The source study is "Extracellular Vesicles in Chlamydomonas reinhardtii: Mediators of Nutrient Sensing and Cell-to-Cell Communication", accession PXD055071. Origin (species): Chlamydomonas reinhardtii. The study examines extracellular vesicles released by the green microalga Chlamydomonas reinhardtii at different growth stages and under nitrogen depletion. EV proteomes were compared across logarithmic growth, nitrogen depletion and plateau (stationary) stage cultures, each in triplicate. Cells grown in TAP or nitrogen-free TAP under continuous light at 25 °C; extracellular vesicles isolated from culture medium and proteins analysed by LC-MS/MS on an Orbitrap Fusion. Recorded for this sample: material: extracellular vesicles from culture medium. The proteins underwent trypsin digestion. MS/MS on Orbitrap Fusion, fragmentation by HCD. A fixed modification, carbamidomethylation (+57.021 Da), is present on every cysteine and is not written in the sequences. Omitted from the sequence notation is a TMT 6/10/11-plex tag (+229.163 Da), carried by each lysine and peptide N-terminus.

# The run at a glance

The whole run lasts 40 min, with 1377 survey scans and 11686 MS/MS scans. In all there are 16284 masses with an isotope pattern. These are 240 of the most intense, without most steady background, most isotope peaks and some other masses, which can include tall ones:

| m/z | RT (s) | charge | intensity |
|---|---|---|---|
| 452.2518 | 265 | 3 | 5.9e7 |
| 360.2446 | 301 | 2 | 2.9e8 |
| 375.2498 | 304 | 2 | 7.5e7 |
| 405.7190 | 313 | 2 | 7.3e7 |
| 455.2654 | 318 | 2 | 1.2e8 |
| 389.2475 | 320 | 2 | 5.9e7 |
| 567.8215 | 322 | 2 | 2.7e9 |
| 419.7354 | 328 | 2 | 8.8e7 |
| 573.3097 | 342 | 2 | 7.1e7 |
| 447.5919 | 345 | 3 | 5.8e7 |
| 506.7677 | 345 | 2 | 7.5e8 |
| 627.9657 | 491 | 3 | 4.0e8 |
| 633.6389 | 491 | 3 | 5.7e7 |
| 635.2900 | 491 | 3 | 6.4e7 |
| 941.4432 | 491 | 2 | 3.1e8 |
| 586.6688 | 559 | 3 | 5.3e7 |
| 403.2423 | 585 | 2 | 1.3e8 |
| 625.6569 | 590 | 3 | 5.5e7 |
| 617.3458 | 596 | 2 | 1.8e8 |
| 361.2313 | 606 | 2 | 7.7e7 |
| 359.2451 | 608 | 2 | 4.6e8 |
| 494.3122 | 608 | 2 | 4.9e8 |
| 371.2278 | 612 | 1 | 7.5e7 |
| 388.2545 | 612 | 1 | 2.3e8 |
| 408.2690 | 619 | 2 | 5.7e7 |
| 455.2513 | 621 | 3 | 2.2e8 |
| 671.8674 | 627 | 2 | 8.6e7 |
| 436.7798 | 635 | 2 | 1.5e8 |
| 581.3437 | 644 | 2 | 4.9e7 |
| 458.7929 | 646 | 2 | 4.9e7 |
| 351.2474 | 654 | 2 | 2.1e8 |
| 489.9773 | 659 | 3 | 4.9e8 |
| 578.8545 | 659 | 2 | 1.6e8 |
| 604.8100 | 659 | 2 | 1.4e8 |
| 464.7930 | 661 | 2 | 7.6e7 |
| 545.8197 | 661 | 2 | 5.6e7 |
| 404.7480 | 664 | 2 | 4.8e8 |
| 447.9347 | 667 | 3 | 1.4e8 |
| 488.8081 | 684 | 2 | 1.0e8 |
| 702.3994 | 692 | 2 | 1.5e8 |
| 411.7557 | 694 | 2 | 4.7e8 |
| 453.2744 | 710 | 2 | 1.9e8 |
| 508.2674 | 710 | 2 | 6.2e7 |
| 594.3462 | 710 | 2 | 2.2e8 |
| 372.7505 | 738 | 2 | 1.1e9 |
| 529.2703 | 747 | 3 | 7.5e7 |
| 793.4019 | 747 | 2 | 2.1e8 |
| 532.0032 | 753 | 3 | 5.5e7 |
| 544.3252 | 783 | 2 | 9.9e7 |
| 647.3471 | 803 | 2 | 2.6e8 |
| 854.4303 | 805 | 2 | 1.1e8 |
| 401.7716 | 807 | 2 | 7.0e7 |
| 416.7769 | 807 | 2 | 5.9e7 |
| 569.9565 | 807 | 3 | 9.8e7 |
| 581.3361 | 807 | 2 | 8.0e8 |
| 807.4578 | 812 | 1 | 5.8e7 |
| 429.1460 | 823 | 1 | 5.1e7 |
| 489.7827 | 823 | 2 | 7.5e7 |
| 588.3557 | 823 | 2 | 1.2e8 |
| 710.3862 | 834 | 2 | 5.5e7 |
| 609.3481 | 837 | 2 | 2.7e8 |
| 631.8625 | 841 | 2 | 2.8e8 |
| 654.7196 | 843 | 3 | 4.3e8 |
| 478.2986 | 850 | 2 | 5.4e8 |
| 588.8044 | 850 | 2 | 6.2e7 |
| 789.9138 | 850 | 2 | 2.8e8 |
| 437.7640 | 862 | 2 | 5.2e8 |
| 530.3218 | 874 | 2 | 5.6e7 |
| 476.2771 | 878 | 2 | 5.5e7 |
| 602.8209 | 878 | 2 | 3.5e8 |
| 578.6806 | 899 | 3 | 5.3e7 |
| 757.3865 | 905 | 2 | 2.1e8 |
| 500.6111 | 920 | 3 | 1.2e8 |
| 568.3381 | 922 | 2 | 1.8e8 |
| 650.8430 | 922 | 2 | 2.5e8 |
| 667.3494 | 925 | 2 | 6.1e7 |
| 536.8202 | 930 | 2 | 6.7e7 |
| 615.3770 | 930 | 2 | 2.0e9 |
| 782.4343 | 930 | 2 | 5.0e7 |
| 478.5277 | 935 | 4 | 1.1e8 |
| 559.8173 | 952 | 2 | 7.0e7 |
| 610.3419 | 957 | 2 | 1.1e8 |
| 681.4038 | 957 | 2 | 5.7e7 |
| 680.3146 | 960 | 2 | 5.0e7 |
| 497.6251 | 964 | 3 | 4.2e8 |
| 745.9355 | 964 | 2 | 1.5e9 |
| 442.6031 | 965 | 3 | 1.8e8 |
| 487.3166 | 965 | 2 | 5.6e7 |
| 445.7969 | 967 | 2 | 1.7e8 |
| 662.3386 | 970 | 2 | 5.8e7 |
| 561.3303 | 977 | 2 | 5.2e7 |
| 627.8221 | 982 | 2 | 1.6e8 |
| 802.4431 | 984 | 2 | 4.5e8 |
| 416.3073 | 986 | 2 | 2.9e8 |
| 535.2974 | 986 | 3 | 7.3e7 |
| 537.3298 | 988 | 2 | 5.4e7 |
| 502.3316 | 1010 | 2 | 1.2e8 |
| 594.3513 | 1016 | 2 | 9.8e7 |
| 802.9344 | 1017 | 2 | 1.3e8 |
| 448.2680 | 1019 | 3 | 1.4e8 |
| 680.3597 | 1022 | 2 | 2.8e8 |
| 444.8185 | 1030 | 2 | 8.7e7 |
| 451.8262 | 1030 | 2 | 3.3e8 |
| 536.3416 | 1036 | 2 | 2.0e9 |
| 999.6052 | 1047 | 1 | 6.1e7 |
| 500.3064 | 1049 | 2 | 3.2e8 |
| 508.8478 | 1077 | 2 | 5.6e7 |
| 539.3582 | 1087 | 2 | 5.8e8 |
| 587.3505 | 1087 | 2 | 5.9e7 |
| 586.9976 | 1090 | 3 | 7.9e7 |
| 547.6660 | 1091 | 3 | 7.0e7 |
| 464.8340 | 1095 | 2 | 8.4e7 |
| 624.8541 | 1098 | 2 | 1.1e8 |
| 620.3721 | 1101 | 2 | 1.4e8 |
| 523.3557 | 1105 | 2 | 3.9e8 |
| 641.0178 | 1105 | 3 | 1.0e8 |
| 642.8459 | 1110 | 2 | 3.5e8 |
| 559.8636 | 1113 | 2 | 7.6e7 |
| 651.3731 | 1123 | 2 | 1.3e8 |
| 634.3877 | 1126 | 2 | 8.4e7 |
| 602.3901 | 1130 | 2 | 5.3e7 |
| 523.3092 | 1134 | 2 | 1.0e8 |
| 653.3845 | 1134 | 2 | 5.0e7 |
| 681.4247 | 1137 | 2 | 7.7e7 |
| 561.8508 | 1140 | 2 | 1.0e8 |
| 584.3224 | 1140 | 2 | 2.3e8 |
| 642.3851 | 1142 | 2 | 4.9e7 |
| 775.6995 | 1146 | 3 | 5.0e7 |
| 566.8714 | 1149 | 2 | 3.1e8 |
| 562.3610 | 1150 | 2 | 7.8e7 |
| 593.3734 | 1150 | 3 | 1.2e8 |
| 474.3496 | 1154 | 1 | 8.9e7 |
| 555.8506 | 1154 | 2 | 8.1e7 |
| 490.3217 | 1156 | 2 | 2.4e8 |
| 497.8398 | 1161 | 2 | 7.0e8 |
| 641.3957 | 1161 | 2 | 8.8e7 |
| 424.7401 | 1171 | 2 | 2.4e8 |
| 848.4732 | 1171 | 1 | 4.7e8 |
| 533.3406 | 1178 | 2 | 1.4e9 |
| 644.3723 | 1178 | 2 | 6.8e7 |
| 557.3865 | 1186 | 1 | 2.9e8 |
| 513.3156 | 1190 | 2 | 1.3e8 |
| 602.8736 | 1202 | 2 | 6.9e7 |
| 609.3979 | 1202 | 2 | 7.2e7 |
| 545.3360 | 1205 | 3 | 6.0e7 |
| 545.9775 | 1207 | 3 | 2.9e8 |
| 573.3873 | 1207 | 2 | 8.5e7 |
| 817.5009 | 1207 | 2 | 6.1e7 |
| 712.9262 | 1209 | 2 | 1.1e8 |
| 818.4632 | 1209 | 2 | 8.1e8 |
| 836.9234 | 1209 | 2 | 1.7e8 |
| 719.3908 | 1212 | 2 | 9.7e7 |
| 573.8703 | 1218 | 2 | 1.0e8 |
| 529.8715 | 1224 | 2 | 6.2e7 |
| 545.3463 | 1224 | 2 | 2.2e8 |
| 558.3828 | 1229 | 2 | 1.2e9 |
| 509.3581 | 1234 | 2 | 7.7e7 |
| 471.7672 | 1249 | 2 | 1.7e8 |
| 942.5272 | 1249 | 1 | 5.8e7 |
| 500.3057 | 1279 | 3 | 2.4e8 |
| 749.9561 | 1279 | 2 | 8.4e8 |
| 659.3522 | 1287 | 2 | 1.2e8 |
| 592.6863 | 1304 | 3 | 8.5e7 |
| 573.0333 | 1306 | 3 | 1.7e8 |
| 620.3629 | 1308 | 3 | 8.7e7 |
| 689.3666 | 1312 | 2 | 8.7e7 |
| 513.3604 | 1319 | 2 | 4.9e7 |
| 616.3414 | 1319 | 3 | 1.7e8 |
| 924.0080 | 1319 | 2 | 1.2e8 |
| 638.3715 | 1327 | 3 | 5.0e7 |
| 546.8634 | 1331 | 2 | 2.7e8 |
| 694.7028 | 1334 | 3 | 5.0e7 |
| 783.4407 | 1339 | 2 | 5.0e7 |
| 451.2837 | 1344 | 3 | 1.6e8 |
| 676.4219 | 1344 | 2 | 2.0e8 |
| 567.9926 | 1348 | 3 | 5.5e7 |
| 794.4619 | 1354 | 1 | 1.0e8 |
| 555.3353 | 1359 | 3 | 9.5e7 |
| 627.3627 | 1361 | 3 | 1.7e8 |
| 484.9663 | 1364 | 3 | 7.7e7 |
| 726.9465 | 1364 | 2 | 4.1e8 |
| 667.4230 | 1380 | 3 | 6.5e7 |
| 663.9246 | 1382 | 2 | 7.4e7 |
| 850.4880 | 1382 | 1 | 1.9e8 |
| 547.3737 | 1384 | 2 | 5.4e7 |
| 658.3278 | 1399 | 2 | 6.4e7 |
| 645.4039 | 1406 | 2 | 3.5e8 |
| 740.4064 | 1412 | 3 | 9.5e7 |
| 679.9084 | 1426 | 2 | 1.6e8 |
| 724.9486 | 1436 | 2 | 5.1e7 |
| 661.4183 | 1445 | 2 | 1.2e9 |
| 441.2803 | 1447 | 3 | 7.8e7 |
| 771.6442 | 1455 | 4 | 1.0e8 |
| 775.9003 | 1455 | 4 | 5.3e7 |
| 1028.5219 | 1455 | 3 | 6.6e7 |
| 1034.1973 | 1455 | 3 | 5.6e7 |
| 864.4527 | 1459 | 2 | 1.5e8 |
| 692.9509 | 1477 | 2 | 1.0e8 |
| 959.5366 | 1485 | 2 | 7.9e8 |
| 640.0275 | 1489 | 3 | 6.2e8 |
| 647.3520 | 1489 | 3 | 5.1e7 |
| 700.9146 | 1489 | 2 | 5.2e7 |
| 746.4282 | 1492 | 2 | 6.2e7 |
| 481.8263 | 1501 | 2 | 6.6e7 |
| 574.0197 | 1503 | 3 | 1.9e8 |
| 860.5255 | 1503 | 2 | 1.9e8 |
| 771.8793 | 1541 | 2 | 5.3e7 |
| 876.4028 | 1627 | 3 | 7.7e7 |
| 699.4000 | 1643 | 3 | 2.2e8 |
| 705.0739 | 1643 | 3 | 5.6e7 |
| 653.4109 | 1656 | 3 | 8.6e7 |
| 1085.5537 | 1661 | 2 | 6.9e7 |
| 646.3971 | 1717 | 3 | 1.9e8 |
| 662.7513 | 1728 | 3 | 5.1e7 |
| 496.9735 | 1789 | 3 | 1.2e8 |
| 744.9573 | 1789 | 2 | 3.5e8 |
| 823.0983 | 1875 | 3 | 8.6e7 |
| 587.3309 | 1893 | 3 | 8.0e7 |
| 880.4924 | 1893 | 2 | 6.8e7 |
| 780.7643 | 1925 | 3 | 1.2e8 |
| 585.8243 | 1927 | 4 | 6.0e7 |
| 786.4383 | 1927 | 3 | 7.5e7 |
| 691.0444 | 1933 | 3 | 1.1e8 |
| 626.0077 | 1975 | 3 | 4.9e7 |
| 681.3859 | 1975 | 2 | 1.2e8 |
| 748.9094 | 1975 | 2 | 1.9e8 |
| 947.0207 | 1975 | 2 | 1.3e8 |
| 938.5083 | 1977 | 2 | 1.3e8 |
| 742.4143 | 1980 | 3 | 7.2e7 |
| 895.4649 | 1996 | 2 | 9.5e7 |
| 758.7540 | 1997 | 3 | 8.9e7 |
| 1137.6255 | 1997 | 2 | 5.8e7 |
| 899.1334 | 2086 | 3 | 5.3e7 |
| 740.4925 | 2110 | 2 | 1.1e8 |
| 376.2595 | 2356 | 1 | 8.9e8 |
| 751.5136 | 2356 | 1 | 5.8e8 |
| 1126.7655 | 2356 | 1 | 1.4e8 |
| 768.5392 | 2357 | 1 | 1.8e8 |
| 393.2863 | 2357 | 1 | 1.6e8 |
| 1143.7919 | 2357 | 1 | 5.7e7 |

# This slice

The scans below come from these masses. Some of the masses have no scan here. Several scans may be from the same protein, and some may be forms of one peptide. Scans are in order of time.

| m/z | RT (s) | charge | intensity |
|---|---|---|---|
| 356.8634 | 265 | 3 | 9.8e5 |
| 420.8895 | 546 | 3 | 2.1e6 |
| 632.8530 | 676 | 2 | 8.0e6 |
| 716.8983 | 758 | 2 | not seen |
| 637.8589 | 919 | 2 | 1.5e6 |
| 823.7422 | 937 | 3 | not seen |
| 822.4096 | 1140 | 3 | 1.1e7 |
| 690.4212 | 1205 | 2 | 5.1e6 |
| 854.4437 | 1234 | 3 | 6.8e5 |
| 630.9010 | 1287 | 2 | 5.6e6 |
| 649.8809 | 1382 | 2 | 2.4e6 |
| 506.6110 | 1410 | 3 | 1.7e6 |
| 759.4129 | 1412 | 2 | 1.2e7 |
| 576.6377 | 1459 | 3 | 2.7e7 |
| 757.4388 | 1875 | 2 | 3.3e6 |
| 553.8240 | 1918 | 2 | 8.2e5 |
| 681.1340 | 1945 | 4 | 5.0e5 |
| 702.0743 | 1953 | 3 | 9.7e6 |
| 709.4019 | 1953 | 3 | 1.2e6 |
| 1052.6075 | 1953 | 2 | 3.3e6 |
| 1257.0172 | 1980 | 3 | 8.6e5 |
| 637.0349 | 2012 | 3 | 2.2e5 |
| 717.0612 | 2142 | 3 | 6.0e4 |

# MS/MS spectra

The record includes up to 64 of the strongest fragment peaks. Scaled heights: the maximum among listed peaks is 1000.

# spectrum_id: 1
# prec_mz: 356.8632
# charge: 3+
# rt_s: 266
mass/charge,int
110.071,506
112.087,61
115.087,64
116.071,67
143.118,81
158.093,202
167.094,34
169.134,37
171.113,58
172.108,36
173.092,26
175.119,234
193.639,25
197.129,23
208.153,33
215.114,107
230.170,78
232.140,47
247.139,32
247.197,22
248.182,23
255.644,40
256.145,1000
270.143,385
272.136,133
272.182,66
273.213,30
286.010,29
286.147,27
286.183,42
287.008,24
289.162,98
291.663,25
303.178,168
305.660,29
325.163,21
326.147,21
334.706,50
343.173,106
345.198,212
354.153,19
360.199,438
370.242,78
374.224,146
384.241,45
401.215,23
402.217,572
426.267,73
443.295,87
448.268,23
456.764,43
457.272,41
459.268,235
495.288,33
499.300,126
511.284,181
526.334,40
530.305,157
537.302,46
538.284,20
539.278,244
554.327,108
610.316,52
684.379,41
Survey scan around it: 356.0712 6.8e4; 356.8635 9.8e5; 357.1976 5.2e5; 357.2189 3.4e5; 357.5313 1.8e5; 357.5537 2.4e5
Match: DGHAVAGGR [0.99]
Source protein: Uncharacterized protein (CHLRE_16g685573v5, A8JBB0)
Assigned peaks: 402.217 b2+ | 110.071 imm. H | 360.199 y4+ | 270.143 b3++ | 539.278 b3+ | 459.268 y5+ | 175.119 y1+ | 345.198 b1+ | 158.093 y1-NH3+ | 511.284 a3+ | 530.305 y6+ | 374.224 a2+ | 272.136 y3-NH3+ | 215.114 y2-NH3+ | 343.173 y4-NH3+ | 289.162 y3+ | 143.118 internal-AV-CO | 230.170 intact tag | 112.087 imm. R-NH3 | 171.113 internal-AV | 610.316 b4+ | 232.140 y2+ | 305.660 b4++

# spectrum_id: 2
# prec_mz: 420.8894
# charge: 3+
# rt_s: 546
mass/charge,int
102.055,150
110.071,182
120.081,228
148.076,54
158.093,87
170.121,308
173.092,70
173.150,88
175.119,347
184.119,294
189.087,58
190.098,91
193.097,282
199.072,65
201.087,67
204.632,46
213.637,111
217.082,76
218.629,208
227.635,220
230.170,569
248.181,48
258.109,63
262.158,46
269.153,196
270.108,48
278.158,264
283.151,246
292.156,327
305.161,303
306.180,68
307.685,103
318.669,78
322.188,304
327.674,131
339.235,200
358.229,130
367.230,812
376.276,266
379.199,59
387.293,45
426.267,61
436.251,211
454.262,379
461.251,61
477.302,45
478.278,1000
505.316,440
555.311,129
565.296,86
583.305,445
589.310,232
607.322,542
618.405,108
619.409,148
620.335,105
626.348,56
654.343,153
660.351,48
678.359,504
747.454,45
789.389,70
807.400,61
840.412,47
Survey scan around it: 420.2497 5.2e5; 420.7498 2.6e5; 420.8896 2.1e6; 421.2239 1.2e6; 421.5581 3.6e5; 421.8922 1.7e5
Match: HSEAEGVFR [0.99]
Source protein: Uncharacterized protein (CHLRE_12g495250v5, A0A2K3D212)
Assigned peaks: 478.278 y4+ | 367.230 b1+ | 230.170 intact tag | 607.322 y5+ | 678.359 y6+ | 583.305 b3+ | 454.262 b2+ | 175.119 y1+ | 292.156 b3++ | 322.188 y2+ | 305.161 y2-NH3+ | 184.119 b1++ | 283.151 b3-H2O++ | 589.310 y5-H2O+ | 120.081 imm. F | 227.635 b2++ | 436.251 b2-H2O+ | 218.629 b2-H2O++ | 339.235 a1+ | 110.071 imm. H | 654.343 b4+ | 102.055 imm. E | 327.674 b4++ | 555.311 a3+ | 158.093 y1-NH3+ | 565.296 b3-H2O+ | 318.669 b4-H2O++ | 217.082 internal-SE | 789.389 y7-H2O+ | 173.092 internal-EA-CO | 201.087 internal-EA | 199.072 internal-SE-H2O | 258.109 internal-AEG | 807.400 y7+ | 461.251 y4-NH3+ | 426.267 a2+ | 189.087 internal-SE-CO | 626.348 a4+ | 660.351 y6-H2O+ | 840.412 b6+

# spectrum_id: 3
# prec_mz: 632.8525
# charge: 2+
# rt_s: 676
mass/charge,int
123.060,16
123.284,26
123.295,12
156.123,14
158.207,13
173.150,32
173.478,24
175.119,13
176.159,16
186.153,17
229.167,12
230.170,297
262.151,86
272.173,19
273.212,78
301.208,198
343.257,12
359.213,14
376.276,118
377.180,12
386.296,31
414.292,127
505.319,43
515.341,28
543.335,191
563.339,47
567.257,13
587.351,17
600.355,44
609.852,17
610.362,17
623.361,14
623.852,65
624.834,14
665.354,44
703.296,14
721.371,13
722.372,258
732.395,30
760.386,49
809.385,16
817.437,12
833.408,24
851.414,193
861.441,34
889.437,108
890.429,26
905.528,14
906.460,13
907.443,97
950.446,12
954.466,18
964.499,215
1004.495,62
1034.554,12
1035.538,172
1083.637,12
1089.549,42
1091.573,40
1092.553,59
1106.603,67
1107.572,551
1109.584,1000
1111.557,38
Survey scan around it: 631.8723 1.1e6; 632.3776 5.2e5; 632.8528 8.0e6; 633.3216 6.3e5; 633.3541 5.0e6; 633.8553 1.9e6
Match: ALEGCEK [0.99]
Source protein: Uncharacterized protein (CHLRE_12g495250v5, A0A2K3D212)
Assigned peaks: 230.170 intact tag | 722.372 y4+ | 964.499 y6+ | 301.208 b1+ | 851.414 y5+ | 543.335 b3+ | 414.292 b2+ | 376.276 y1+ | 889.437 b6+ | 273.212 a1+ | 623.852 p-H2O++ | 760.386 b5+ | 665.354 y3+ | 600.355 b4+ | 505.319 y2+ | 861.441 a6+ | 386.296 a2+ | 732.395 a5+ | 515.341 a3+ | 833.408 y5-H2O+

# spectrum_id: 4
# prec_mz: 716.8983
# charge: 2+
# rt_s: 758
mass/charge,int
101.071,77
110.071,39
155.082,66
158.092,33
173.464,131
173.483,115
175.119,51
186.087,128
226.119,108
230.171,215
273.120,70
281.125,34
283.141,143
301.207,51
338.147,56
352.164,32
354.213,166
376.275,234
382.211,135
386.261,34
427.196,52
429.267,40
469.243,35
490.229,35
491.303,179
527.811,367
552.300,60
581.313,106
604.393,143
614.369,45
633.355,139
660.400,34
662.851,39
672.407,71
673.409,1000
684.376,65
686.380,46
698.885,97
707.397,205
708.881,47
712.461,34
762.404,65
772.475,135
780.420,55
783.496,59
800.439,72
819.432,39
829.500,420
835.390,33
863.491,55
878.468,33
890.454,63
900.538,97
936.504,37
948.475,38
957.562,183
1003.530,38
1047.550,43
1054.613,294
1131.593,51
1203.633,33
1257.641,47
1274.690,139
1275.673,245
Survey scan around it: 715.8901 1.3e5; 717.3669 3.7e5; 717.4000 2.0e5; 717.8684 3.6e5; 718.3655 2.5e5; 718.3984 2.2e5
Match: GVVEGEPCK [0.90]
Source protein: 7,8-dihydroneopterin aldolase (CHLRE_02g097450v5, A8I294)
Assigned peaks: 376.275 y1+ | 230.171 intact tag | 633.355 y3+ | 800.439 b6+ | 762.404 y4+ | 614.369 b4+ | 1047.550 y7+ | 819.432 y5+ | 948.475 y6+ | 386.261 b2+

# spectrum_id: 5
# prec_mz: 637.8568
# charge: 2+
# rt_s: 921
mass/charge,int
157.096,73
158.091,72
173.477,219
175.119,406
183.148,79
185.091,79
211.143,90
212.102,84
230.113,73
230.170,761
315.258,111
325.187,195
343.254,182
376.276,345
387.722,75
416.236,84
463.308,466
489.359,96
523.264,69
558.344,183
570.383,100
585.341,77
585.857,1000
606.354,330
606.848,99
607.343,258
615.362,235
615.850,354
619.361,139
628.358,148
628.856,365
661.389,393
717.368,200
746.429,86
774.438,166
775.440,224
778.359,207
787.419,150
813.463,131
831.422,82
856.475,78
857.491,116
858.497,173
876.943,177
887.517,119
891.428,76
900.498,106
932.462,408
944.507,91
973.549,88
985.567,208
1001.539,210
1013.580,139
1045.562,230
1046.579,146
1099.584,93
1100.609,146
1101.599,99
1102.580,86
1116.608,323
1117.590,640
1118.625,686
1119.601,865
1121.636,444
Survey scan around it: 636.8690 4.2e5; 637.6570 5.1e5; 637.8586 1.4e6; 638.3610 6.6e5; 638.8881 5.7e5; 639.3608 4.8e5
Match: LTNPGTMGVR [0.99]
Source protein: Presenilin (CHLRE_02g078858v5, A0A2K3E0E4)
Assigned peaks: 230.170 intact tag | 932.462 y9+ | 175.119 y1+ | 628.856 p-H2O++ | 1001.539 b8+ | 717.368 y7+ | 558.344 b3+ | 343.254 b1+ | 1100.609 b9+ | 813.463 b6+ | 315.258 a1+ | 944.507 b7+ | 831.422 y8+ | 158.091 y1-NH3+

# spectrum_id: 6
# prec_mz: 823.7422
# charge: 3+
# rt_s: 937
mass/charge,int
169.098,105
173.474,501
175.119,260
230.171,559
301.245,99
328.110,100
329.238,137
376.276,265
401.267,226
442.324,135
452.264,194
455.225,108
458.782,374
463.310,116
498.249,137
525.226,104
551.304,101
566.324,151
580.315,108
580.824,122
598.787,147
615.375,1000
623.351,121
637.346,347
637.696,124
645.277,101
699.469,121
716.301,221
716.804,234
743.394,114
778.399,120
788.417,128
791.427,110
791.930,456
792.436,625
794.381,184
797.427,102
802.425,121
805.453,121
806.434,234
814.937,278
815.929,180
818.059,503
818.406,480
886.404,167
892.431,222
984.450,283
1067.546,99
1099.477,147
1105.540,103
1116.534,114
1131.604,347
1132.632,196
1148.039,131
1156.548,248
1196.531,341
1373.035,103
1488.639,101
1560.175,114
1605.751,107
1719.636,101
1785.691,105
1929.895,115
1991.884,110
Match: VKDDNENPDW(kyn)NETFGAR [0.90]
Source protein: Uncharacterized protein (CHLRE_16g685573v5, A8JBB0)
Assigned peaks: 230.171 intact tag | 818.059 p-NH3+++ | 458.782 b4++ | 637.346 b7++ | 1196.531 y10+ | 984.450 y8+ | 175.119 y1+ | 401.267 b3++ | 794.381 y7+ | 1099.477 y9+ | 329.238 b1+ | 1148.039 b16++ | 743.394 b9++ | 580.315 b6++ | 551.304 y5+ | 301.245 a1+

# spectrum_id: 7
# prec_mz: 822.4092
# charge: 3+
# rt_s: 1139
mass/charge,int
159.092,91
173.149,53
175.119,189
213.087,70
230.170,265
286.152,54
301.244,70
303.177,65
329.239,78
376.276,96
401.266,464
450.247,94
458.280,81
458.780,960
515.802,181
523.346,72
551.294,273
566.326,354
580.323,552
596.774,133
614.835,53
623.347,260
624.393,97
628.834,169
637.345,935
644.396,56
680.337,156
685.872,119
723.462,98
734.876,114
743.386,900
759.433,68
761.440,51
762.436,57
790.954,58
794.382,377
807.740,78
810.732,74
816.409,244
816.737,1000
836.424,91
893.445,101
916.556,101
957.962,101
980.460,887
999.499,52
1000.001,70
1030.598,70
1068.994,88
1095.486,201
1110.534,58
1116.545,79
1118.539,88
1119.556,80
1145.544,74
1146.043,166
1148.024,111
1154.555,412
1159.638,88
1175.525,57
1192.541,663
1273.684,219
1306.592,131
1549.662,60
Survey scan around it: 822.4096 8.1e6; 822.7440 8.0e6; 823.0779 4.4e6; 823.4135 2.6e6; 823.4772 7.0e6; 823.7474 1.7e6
Compared with scan 6, this peptide measures about 4.00 Da lighter. Shared peaks include scan 6's b3++, b4++, b6++, b7++, b9++, y1+, y5+ and y7+. Moved by the same mass: scan 6's y8+ to 980.460, y9+ to 1095.486, y10+ to 1192.541.
Match: VKDDNENPDWNETFGAR [0.99]
Source protein: Uncharacterized protein (CHLRE_16g685573v5, A8JBB0)
Assigned peaks: 816.737 p-NH3+++ | 458.780 b4++ | 637.345 b7++ | 743.386 b9++ | 980.460 y8+ | 1192.541 y10+ | 580.323 b6++ | 401.266 b3++ | 794.382 y7+ | 551.294 y5+ | 230.170 intact tag | 816.409 p-H2O+++ | 1273.684 b7+ | 1095.486 y9+ | 175.119 y1+ | 515.802 b5++ | 628.834 b7-NH3++ | 680.337 y6+ | 596.774 y10++ | 1306.592 y11+ | 685.872 b8++ | 734.876 b9-NH3++ | 957.962 b12++ | 893.445 b11++ | 916.556 b4+ | 450.247 y4+ | 159.092 imm. W | 836.424 b10++ | 1068.994 y16++ | 1159.638 b6+ | 329.239 b1+ | 213.087 internal-PD | 1030.598 b5+ | 301.244 a1+ | 303.177 y3+ | 1549.662 y13+ | 1110.534 b15++ | 286.152 y3-NH3+

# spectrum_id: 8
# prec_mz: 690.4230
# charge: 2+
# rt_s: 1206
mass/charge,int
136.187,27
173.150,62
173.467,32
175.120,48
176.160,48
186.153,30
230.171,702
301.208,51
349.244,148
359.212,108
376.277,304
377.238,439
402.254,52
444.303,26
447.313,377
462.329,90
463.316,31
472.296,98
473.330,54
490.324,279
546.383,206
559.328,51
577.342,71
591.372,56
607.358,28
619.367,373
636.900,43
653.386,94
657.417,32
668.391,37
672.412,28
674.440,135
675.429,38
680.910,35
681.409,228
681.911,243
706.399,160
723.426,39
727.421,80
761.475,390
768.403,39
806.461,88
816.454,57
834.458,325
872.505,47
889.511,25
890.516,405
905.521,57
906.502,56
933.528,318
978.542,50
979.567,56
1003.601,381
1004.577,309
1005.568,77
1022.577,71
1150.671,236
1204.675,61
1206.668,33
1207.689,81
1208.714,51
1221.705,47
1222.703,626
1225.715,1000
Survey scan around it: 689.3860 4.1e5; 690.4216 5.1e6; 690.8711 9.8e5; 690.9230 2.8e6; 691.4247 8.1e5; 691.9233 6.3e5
Match: FIESQVAK [0.99]
Source protein: Ribulose-phosphate 3-epimerase (CHLRE_12g511900v5, A8IKW6)
Assigned peaks: 230.171 intact tag | 377.238 b1+ | 890.516 y6+ | 761.475 y5+ | 1003.601 y7+ | 447.313 y2+ | 619.367 b3+ | 834.458 b5+ | 933.528 b6+ | 376.277 y1+ | 490.324 b2+ | 681.911 p-NH3++ | 681.409 p-H2O++ | 546.383 y3+ | 706.399 b4+ | 349.244 a1+ | 674.440 y4+ | 462.329 a2+ | 806.461 a5+ | 816.454 b5-H2O+ | 591.372 a3+ | 872.505 y6-H2O+ | 657.417 y4-NH3+

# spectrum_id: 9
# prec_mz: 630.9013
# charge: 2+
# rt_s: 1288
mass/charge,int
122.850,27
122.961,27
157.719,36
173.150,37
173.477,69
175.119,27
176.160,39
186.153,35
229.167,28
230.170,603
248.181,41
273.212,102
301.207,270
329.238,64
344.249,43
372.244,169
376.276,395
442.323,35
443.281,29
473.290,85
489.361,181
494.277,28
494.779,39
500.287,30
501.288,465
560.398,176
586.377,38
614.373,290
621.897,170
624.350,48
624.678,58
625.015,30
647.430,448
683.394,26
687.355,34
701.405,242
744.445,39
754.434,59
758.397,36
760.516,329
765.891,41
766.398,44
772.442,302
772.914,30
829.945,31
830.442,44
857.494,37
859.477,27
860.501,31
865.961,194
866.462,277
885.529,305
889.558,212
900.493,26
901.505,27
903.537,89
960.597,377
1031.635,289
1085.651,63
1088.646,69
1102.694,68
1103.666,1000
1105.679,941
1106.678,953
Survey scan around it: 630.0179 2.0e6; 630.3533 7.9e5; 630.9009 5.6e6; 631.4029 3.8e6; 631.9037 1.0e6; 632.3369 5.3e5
Match: AAELSALK [0.99]
Source protein: Uncharacterized protein (CHLRE_02g119550v5, A0A2K3E3K1)
Assigned peaks: 230.170 intact tag | 501.288 b3+ | 647.430 y4+ | 376.276 y1+ | 960.597 y7+ | 760.516 y5+ | 885.529 b7+ | 772.442 b6+ | 614.373 b4+ | 301.207 b1+ | 701.405 b5+ | 889.558 y6+ | 489.361 y2+ | 560.398 y3+ | 621.897 p-H2O++ | 372.244 b2+ | 273.212 a1+ | 473.290 a3+ | 754.434 b6-H2O+ | 344.249 a2+ | 744.445 a6+ | 586.377 a4+ | 683.394 b5-H2O+

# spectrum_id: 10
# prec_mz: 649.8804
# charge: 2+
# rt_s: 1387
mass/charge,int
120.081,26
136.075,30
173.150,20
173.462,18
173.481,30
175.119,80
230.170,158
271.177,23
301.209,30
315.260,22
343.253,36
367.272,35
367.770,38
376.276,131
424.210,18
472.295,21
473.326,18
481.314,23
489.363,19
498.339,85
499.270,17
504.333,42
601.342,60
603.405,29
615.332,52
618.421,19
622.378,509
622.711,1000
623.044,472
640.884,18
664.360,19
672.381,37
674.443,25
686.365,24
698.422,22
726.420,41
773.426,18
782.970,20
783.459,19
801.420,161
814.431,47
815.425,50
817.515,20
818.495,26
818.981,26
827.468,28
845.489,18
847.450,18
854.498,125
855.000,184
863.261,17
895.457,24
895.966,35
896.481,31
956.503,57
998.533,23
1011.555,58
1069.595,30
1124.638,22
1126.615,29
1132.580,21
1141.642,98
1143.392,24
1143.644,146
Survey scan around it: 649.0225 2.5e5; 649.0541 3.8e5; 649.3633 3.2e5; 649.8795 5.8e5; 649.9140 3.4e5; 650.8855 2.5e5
Match: LEEAEPLLR [0.99]
Source protein: Uncharacterized protein (CHLRE_12g495250v5, A0A2K3D212)
Assigned peaks: 801.420 b5+ | 230.170 intact tag | 498.339 y4+ | 175.119 y1+ | 601.342 b3+ | 1011.555 b7+ | 956.503 y8+ | 672.381 b4+ | 343.253 b1+ | 827.468 y7+ | 271.177 y2-NH3+ | 481.314 y4-NH3+ | 315.260 a1+ | 1124.638 b8+ | 698.422 y6+ | 472.295 b2+ | 773.426 a5+ | 640.884 p-H2O++

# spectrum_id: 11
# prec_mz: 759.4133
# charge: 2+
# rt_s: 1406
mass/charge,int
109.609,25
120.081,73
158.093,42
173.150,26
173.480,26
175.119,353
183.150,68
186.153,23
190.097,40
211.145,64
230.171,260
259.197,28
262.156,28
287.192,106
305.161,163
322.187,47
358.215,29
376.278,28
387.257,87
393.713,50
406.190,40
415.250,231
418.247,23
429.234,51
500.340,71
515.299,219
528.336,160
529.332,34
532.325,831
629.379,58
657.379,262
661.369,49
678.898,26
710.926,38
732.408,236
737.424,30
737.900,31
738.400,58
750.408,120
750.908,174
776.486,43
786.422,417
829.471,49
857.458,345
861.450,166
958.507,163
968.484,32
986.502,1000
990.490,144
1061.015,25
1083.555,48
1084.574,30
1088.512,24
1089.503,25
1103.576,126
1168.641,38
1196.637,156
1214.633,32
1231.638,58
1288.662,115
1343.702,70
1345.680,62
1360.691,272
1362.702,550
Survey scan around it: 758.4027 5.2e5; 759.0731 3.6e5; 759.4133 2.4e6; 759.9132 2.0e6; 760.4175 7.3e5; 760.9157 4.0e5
Match: GQLEEAEPLFR [0.99]
Source protein: Uncharacterized protein (CHLRE_12g495250v5, A0A2K3D212)
Assigned peaks: 986.502 b7+ | 532.325 y4+ | 786.422 b5+ | 175.119 y1+ | 857.458 b6+ | 657.379 b4+ | 230.171 intact tag | 732.408 y6+ | 415.250 b2+ | 515.299 y4-NH3+ | 750.908 p-H2O++ isotope | 861.450 y7+ | 958.507 a7+ | 305.161 y2-NH3+ | 528.336 b3+ | 1196.637 b9+ | 990.490 y8+ | 1103.576 y9+ | 750.408 p-H2O++ | 287.192 b1+ | 387.257 a2+ | 120.081 imm. F | 500.340 a3+ | 1343.702 b10+ | 183.150 internal-PL-CO | 211.145 internal-PL | 1231.638 y10+ | 629.379 a4+ | 661.369 y5+ | 1083.555 b8+ | 322.187 y2+ | 158.093 y1-NH3+ | 1168.641 a9+ | 968.484 b7-H2O+ | 358.215 internal-PLF | 259.197 a1+ | 418.247 y3-NH3+

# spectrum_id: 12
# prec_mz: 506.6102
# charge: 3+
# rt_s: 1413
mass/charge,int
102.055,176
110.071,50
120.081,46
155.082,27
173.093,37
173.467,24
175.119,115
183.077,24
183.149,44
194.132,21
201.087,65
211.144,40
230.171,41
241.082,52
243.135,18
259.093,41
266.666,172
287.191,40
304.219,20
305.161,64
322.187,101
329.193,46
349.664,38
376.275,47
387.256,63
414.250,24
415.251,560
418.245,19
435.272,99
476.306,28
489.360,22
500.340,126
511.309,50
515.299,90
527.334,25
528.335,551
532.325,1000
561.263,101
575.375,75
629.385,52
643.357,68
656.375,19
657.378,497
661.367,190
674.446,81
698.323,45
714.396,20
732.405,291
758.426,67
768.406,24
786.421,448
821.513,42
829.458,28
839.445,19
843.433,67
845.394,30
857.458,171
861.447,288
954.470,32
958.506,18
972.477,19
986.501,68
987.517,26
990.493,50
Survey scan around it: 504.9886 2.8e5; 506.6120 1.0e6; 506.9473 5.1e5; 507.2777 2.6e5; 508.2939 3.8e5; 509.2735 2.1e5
Same neutral mass as scan 11, in a different charge state and at about the same time. Shared peaks include scan 11's b7+, y1+, y2+, y4+, y5+, y6+, y7+ and y8+.
Match: GQLEEAEPLFR [0.99]
Source protein: Uncharacterized protein (CHLRE_12g495250v5, A0A2K3D212)
Assigned peaks: 532.325 y4+ | 415.251 b2+ | 528.335 b3+ | 657.378 b4+ | 786.421 b5+ | 732.405 y6+ | 861.447 y7+ | 661.367 y5+ | 102.055 imm. E | 266.666 y4++ | 857.458 b6+ | 500.340 a3+ | 175.119 y1+ | 322.187 y2+ | 435.272 y3+ | 515.299 y4-NH3+ | 643.357 y5-H2O+ | 986.501 b7+ | 843.433 y7-H2O+ | 758.426 a5+ | 201.087 internal-EA | 305.161 y2-NH3+ | 387.256 a2+ | 629.385 a4+ | 241.082 internal-EE-H2O | 511.309 b3-NH3+ | 990.493 y8+ | 120.081 imm. F | 183.149 internal-PL-CO | 259.093 internal-EE | 230.171 intact tag | 211.144 internal-PL | 287.191 b1+ | 173.093 internal-EA-CO | 829.458 a6+ | 183.077 internal-EA-H2O | 768.406 b5-H2O+ | 714.396 y6-H2O+ | 839.445 b6-H2O+ | 972.477 y8-H2O+ | 418.245 y3-NH3+ | 958.506 a7+ | 243.135 internal-LE
Probable co-eluting peptide: FVVVFHGAEER/3 at m/z 506.95, with 476.306 b2+ | 561.263 y5+ | 575.375 b3+ | 674.446 b4+ | 698.323 y6+ | 821.513 b5+ | 845.394 y7+

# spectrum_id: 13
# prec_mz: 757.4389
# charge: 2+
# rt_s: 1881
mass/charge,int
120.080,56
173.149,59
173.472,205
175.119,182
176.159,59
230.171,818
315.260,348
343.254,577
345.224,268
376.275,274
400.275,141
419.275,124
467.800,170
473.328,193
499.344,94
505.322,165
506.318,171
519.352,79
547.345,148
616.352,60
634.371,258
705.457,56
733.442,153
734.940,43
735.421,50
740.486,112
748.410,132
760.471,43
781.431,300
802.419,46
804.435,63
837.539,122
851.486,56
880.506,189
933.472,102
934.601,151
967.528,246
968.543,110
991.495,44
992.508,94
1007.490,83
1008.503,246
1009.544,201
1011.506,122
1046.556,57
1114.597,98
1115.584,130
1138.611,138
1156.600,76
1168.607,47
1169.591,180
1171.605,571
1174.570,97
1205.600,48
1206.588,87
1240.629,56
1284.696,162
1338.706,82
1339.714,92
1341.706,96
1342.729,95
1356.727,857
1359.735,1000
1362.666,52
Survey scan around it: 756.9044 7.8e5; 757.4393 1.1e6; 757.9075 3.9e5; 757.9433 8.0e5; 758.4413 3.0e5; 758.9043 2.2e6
Match: IGFSVFEEK [0.99]
Source protein: eIF-4F 25 kDa subunit (CHLRE_03g199900v5, A8IXR5)
Assigned peaks: 230.171 intact tag | 343.254 b1+ | 1171.605 y8+ | 315.260 a1+ | 781.431 y4+ | 376.275 y1+ | 634.371 b4+ | 967.528 y6+ | 1009.544 b7+ | 880.506 b6+ | 505.322 y2+ | 733.442 b5+ | 547.345 b3+ | 400.275 b2+ | 1138.611 b8+ | 1114.597 y7+ | 519.352 a3+ | 616.352 y3-H2O+ | 120.080 imm. F

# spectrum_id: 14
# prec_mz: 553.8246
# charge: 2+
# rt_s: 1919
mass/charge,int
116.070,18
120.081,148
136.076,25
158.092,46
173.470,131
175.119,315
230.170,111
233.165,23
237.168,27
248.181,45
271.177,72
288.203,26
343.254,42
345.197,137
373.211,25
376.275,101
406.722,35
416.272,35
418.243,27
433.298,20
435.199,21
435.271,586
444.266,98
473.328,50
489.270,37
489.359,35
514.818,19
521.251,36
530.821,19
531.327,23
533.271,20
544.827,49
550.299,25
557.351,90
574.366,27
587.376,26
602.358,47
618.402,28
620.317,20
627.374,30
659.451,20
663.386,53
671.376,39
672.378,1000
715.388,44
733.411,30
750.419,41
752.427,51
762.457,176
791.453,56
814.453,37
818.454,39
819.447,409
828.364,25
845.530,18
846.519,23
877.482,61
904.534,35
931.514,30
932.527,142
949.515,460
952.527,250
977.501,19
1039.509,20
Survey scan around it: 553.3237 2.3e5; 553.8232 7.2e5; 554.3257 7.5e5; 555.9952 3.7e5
Match: DVLDFLR [0.99]
Source protein: Carboxypeptidase (CHLRE_01g037000v5, A0A2K3E739)
Assigned peaks: 672.378 b4+ | 435.271 y3+ | 819.447 b5+ | 175.119 y1+ | 762.457 y6+ | 120.081 imm. F | 932.527 b6+ | 345.197 b1+ | 230.170 intact tag | 444.266 b2+ | 557.351 b3+ | 271.177 y2-NH3+ | 791.453 a5+ | 663.386 y5+ | 158.092 y1-NH3+ | 489.270 internal-LDFL | 416.272 a2+ | 904.534 a6+ | 418.243 y3-NH3+ | 288.203 y2+ | 550.299 y4+ | 533.271 y4-NH3+

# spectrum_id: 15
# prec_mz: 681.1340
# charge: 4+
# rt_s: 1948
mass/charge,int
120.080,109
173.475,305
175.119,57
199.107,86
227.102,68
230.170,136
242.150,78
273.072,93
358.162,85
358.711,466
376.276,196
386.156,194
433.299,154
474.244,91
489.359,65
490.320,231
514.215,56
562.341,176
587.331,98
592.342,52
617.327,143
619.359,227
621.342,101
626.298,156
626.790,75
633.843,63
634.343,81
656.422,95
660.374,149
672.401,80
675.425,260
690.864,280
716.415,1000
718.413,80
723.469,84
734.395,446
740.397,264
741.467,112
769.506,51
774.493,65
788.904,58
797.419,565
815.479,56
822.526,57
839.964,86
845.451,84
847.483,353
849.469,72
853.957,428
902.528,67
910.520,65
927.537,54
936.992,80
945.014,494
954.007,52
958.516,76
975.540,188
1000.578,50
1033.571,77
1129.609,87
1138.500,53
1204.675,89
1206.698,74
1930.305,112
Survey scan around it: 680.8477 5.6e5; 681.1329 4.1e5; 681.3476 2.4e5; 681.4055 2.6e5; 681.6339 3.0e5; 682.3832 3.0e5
Match: LIEALCAEHNVNLISVPENK [0.99]
Source protein: 40S ribosomal protein S12 (CHLRE_04g214503v5, A8J9T0)
Assigned peaks: 716.415 y4+ | 797.419 b12++ | 945.014 b15-H2O++ | 358.711 y4++ | 853.957 b13++ | 690.864 b10++ | 740.397 b11++ | 490.320 y2+ | 619.359 y3+ | 376.276 y1+ | 230.170 intact tag | 656.422 b4+ | 1129.609 b8+ | 199.107 internal-PE-CO | 845.451 b13-NH3++ | 634.343 b9++ isotope | 227.102 internal-PE | 902.528 y6+ | 633.843 b9++ | 788.904 b12-NH3++ | 815.479 y5+ | 954.007 b15++ | 769.506 b5+ | 1000.578 b7+

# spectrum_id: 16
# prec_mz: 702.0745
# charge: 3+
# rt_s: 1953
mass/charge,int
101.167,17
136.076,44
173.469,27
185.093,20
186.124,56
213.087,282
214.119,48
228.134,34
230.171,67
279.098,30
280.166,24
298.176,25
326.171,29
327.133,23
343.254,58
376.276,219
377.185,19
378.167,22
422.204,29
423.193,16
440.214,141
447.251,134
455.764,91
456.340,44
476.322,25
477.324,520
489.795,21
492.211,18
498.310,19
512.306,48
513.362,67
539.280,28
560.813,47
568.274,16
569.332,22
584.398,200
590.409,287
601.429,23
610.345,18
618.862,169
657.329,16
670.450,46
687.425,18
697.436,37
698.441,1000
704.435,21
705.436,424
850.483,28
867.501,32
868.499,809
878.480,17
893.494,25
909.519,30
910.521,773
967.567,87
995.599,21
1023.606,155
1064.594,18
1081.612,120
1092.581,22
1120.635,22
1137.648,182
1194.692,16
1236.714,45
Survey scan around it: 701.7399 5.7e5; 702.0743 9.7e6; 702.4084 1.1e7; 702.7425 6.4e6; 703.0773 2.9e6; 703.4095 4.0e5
Match: ILGANPDINVYDITK [0.99]
Source protein: Carboxypeptidase (CHLRE_06g279400v5, A8J1Y2)
Assigned peaks: 698.441 b5+ | 868.499 y5+ | 910.521 b7+ | 477.324 y2+ | 705.436 y4+ | 590.409 y3+ | 213.087 internal-PD | 376.276 y1+ | 584.398 b4+ | 1137.648 b9+ | 1023.606 b8+ | 440.214 internal-NPDI | 1081.612 y7+ | 967.567 y6+ | 513.362 b3+ | 230.171 intact tag | 343.254 b1+ | 186.124 internal-NV-CO | 214.119 internal-NV | 670.450 a5+ | 1236.714 b10+ | 456.340 b2+ | 136.076 imm. Y | 228.134 internal-IN | 279.098 internal-YD | 326.171 internal-PDI | 850.483 y5-H2O+ | 539.280 internal-PDINV | 893.494 b7-NH3+ | 327.133 internal-NPD | 378.167 internal-VYD | 185.093 internal-PD-CO | 377.185 internal-NVY | 492.211 internal-NVYD | 1064.594 y7-NH3+ | 687.425 y4-H2O+ | 1194.692 y8+

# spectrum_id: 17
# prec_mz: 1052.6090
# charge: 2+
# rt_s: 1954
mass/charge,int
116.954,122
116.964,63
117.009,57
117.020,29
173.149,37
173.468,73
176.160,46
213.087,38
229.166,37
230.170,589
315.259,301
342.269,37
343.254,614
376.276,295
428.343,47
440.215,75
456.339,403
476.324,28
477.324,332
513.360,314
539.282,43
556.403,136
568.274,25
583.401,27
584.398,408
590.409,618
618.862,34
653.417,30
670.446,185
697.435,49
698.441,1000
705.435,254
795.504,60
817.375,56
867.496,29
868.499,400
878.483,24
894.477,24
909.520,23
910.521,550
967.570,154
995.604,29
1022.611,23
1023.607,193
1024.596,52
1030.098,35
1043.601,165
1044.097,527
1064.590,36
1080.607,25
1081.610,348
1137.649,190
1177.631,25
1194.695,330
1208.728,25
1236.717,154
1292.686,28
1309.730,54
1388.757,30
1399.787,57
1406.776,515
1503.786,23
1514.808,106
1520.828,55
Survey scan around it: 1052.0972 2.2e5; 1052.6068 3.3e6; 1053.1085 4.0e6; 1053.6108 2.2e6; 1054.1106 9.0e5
Same neutral mass as scan 16, at another charge and at about the same time. The peaks in common include that scan's y1+, y2+, y3+, y4+, y5+, y6+, y7+ and y8+.
Match: ILGANPDINVYDITK [0.99]
Source protein: Carboxypeptidase (CHLRE_06g279400v5, A8J1Y2)
Assigned peaks: 698.441 b5+ | 590.409 y3+ | 343.254 b1+ | 230.170 intact tag | 910.521 b7+ | 1044.097 p-NH3++ | 1406.776 y10+ | 584.398 b4+ | 456.339 b2+ | 868.499 y5+ | 1081.610 y7+ | 477.324 y2+ | 1194.695 y8+ | 513.360 b3+ | 315.259 a1+ | 376.276 y1+ | 705.435 y4+ | 1023.607 b8+ | 1137.649 b9+ | 670.446 a5+ | 1043.601 p-H2O++ | 967.570 y6+ | 1236.717 b10+ | 556.403 a4+ | 1514.808 b12+ | 440.215 internal-NPDI | 1399.787 b11+ | 1520.828 y11+ | 1309.730 y9+ | 428.343 a2+ | 539.282 internal-PDINV | 213.087 internal-PD | 1064.590 y7-NH3+ | 1388.757 y10-H2O+ | 995.604 a8+ | 1292.686 y9-NH3+ | 1208.728 a10+ | 1503.786 y11-NH3+

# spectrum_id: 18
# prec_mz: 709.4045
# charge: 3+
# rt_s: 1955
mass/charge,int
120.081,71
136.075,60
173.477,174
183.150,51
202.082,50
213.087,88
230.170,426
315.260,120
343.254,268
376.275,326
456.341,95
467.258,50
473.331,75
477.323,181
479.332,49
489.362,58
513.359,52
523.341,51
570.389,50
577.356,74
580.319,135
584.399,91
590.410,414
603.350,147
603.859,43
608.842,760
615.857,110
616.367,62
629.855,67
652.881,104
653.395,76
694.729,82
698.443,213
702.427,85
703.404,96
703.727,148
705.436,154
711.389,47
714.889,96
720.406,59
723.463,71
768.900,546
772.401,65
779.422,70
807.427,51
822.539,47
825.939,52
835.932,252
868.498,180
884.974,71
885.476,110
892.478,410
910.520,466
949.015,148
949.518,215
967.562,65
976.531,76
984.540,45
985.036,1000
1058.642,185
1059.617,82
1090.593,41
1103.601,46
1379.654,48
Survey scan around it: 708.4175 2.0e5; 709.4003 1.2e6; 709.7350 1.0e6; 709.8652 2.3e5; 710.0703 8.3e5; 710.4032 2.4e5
Match: unidentified

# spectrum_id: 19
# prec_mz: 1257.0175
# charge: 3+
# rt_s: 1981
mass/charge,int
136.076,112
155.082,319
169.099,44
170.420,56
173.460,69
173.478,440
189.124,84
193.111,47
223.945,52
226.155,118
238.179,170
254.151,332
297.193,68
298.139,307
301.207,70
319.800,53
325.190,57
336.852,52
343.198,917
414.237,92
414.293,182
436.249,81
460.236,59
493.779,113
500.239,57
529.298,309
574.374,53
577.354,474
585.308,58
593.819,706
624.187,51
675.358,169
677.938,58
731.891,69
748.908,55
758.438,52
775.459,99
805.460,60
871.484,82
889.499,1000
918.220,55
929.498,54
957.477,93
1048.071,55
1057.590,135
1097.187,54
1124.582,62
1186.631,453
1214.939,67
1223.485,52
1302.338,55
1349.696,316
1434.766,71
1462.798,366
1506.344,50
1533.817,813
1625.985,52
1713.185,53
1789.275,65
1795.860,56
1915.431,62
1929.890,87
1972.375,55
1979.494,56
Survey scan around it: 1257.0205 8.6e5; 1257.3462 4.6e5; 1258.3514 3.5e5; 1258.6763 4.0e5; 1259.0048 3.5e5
Match: unknown

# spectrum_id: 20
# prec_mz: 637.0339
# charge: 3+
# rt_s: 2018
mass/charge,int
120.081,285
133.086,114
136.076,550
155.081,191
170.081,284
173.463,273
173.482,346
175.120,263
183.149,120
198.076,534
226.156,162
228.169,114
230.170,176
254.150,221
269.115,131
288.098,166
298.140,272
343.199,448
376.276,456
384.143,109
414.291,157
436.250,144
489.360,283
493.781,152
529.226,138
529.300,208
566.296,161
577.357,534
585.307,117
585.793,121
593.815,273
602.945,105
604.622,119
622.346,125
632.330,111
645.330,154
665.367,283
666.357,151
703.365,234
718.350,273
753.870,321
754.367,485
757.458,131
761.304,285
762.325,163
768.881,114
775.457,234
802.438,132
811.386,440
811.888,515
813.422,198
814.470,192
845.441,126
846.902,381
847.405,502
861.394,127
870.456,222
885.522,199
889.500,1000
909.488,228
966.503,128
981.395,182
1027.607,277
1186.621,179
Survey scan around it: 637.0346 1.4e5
Match: none found

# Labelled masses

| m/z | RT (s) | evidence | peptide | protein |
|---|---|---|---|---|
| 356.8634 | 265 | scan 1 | DGHAVAGGR | Uncharacterized protein (A8JBB0) |
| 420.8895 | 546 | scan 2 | HSEAEGVFR | Uncharacterized protein (A0A2K3D212) |
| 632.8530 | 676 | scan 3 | ALEGCEK | Uncharacterized protein (A0A2K3D212) |
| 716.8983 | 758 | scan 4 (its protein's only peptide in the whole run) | GVVEGEPCK | 7,8-dihydroneopterin aldolase (A8I294) (rests on one peptide) |
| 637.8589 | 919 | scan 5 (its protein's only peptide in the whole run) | LTNPGTMGVR | Presenilin (A0A2K3E0E4) (rests on one peptide) |
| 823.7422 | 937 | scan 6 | VKDDNENPDW(kyn)NETFGAR | Uncharacterized protein (A8JBB0) |
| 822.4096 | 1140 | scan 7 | VKDDNENPDWNETFGAR | Uncharacterized protein (A8JBB0) |
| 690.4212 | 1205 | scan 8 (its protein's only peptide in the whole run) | FIESQVAK | Ribulose-phosphate 3-epimerase (A8IKW6) (rests on one peptide) |
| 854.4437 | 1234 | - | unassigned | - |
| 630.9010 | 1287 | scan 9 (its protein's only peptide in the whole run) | AAELSALK | Uncharacterized protein (A0A2K3E3K1) (rests on one peptide) |
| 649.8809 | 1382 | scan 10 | LEEAEPLLR | Uncharacterized protein (A0A2K3D212) |
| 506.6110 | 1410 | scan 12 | GQLEEAEPLFR | Uncharacterized protein (A0A2K3D212) |
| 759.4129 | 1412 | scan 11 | GQLEEAEPLFR | Uncharacterized protein (A0A2K3D212) |
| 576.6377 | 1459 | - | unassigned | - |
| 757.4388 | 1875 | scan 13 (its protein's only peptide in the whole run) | IGFSVFEEK | eIF-4F 25 kDa subunit (A8IXR5) (rests on one peptide) |
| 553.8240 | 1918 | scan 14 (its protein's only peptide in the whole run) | DVLDFLR | Carboxypeptidase (A0A2K3E739) (rests on one peptide) |
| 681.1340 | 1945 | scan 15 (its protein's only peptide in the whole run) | LIEALCAEHNVNLISVPENK | 40S ribosomal protein S12 (A8J9T0) (rests on one peptide) |
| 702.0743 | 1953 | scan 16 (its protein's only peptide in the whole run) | ILGANPDINVYDITK | Carboxypeptidase (A8J1Y2) (rests on one peptide) |
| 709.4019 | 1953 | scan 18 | unassigned | - |
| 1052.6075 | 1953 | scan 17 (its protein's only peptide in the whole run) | ILGANPDINVYDITK | Carboxypeptidase (A8J1Y2) (rests on one peptide) |
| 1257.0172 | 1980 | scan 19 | unassigned | - |
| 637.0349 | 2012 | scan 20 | unassigned | - |
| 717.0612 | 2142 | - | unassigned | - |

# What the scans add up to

- Scans 1, 6 and 7: 2 peptides of Uncharacterized protein (CHLRE_16g685573v5, A8JBB0). These scans cover residues 44-60 and 218-226 of its 403 residues.
- Scans 2, 3, 10, 11 and 12: 4 peptides of Uncharacterized protein (CHLRE_12g495250v5, A0A2K3D212). These scans cover residues 438-446, 480-488, 574-580 and 604-614 of its 730 residues.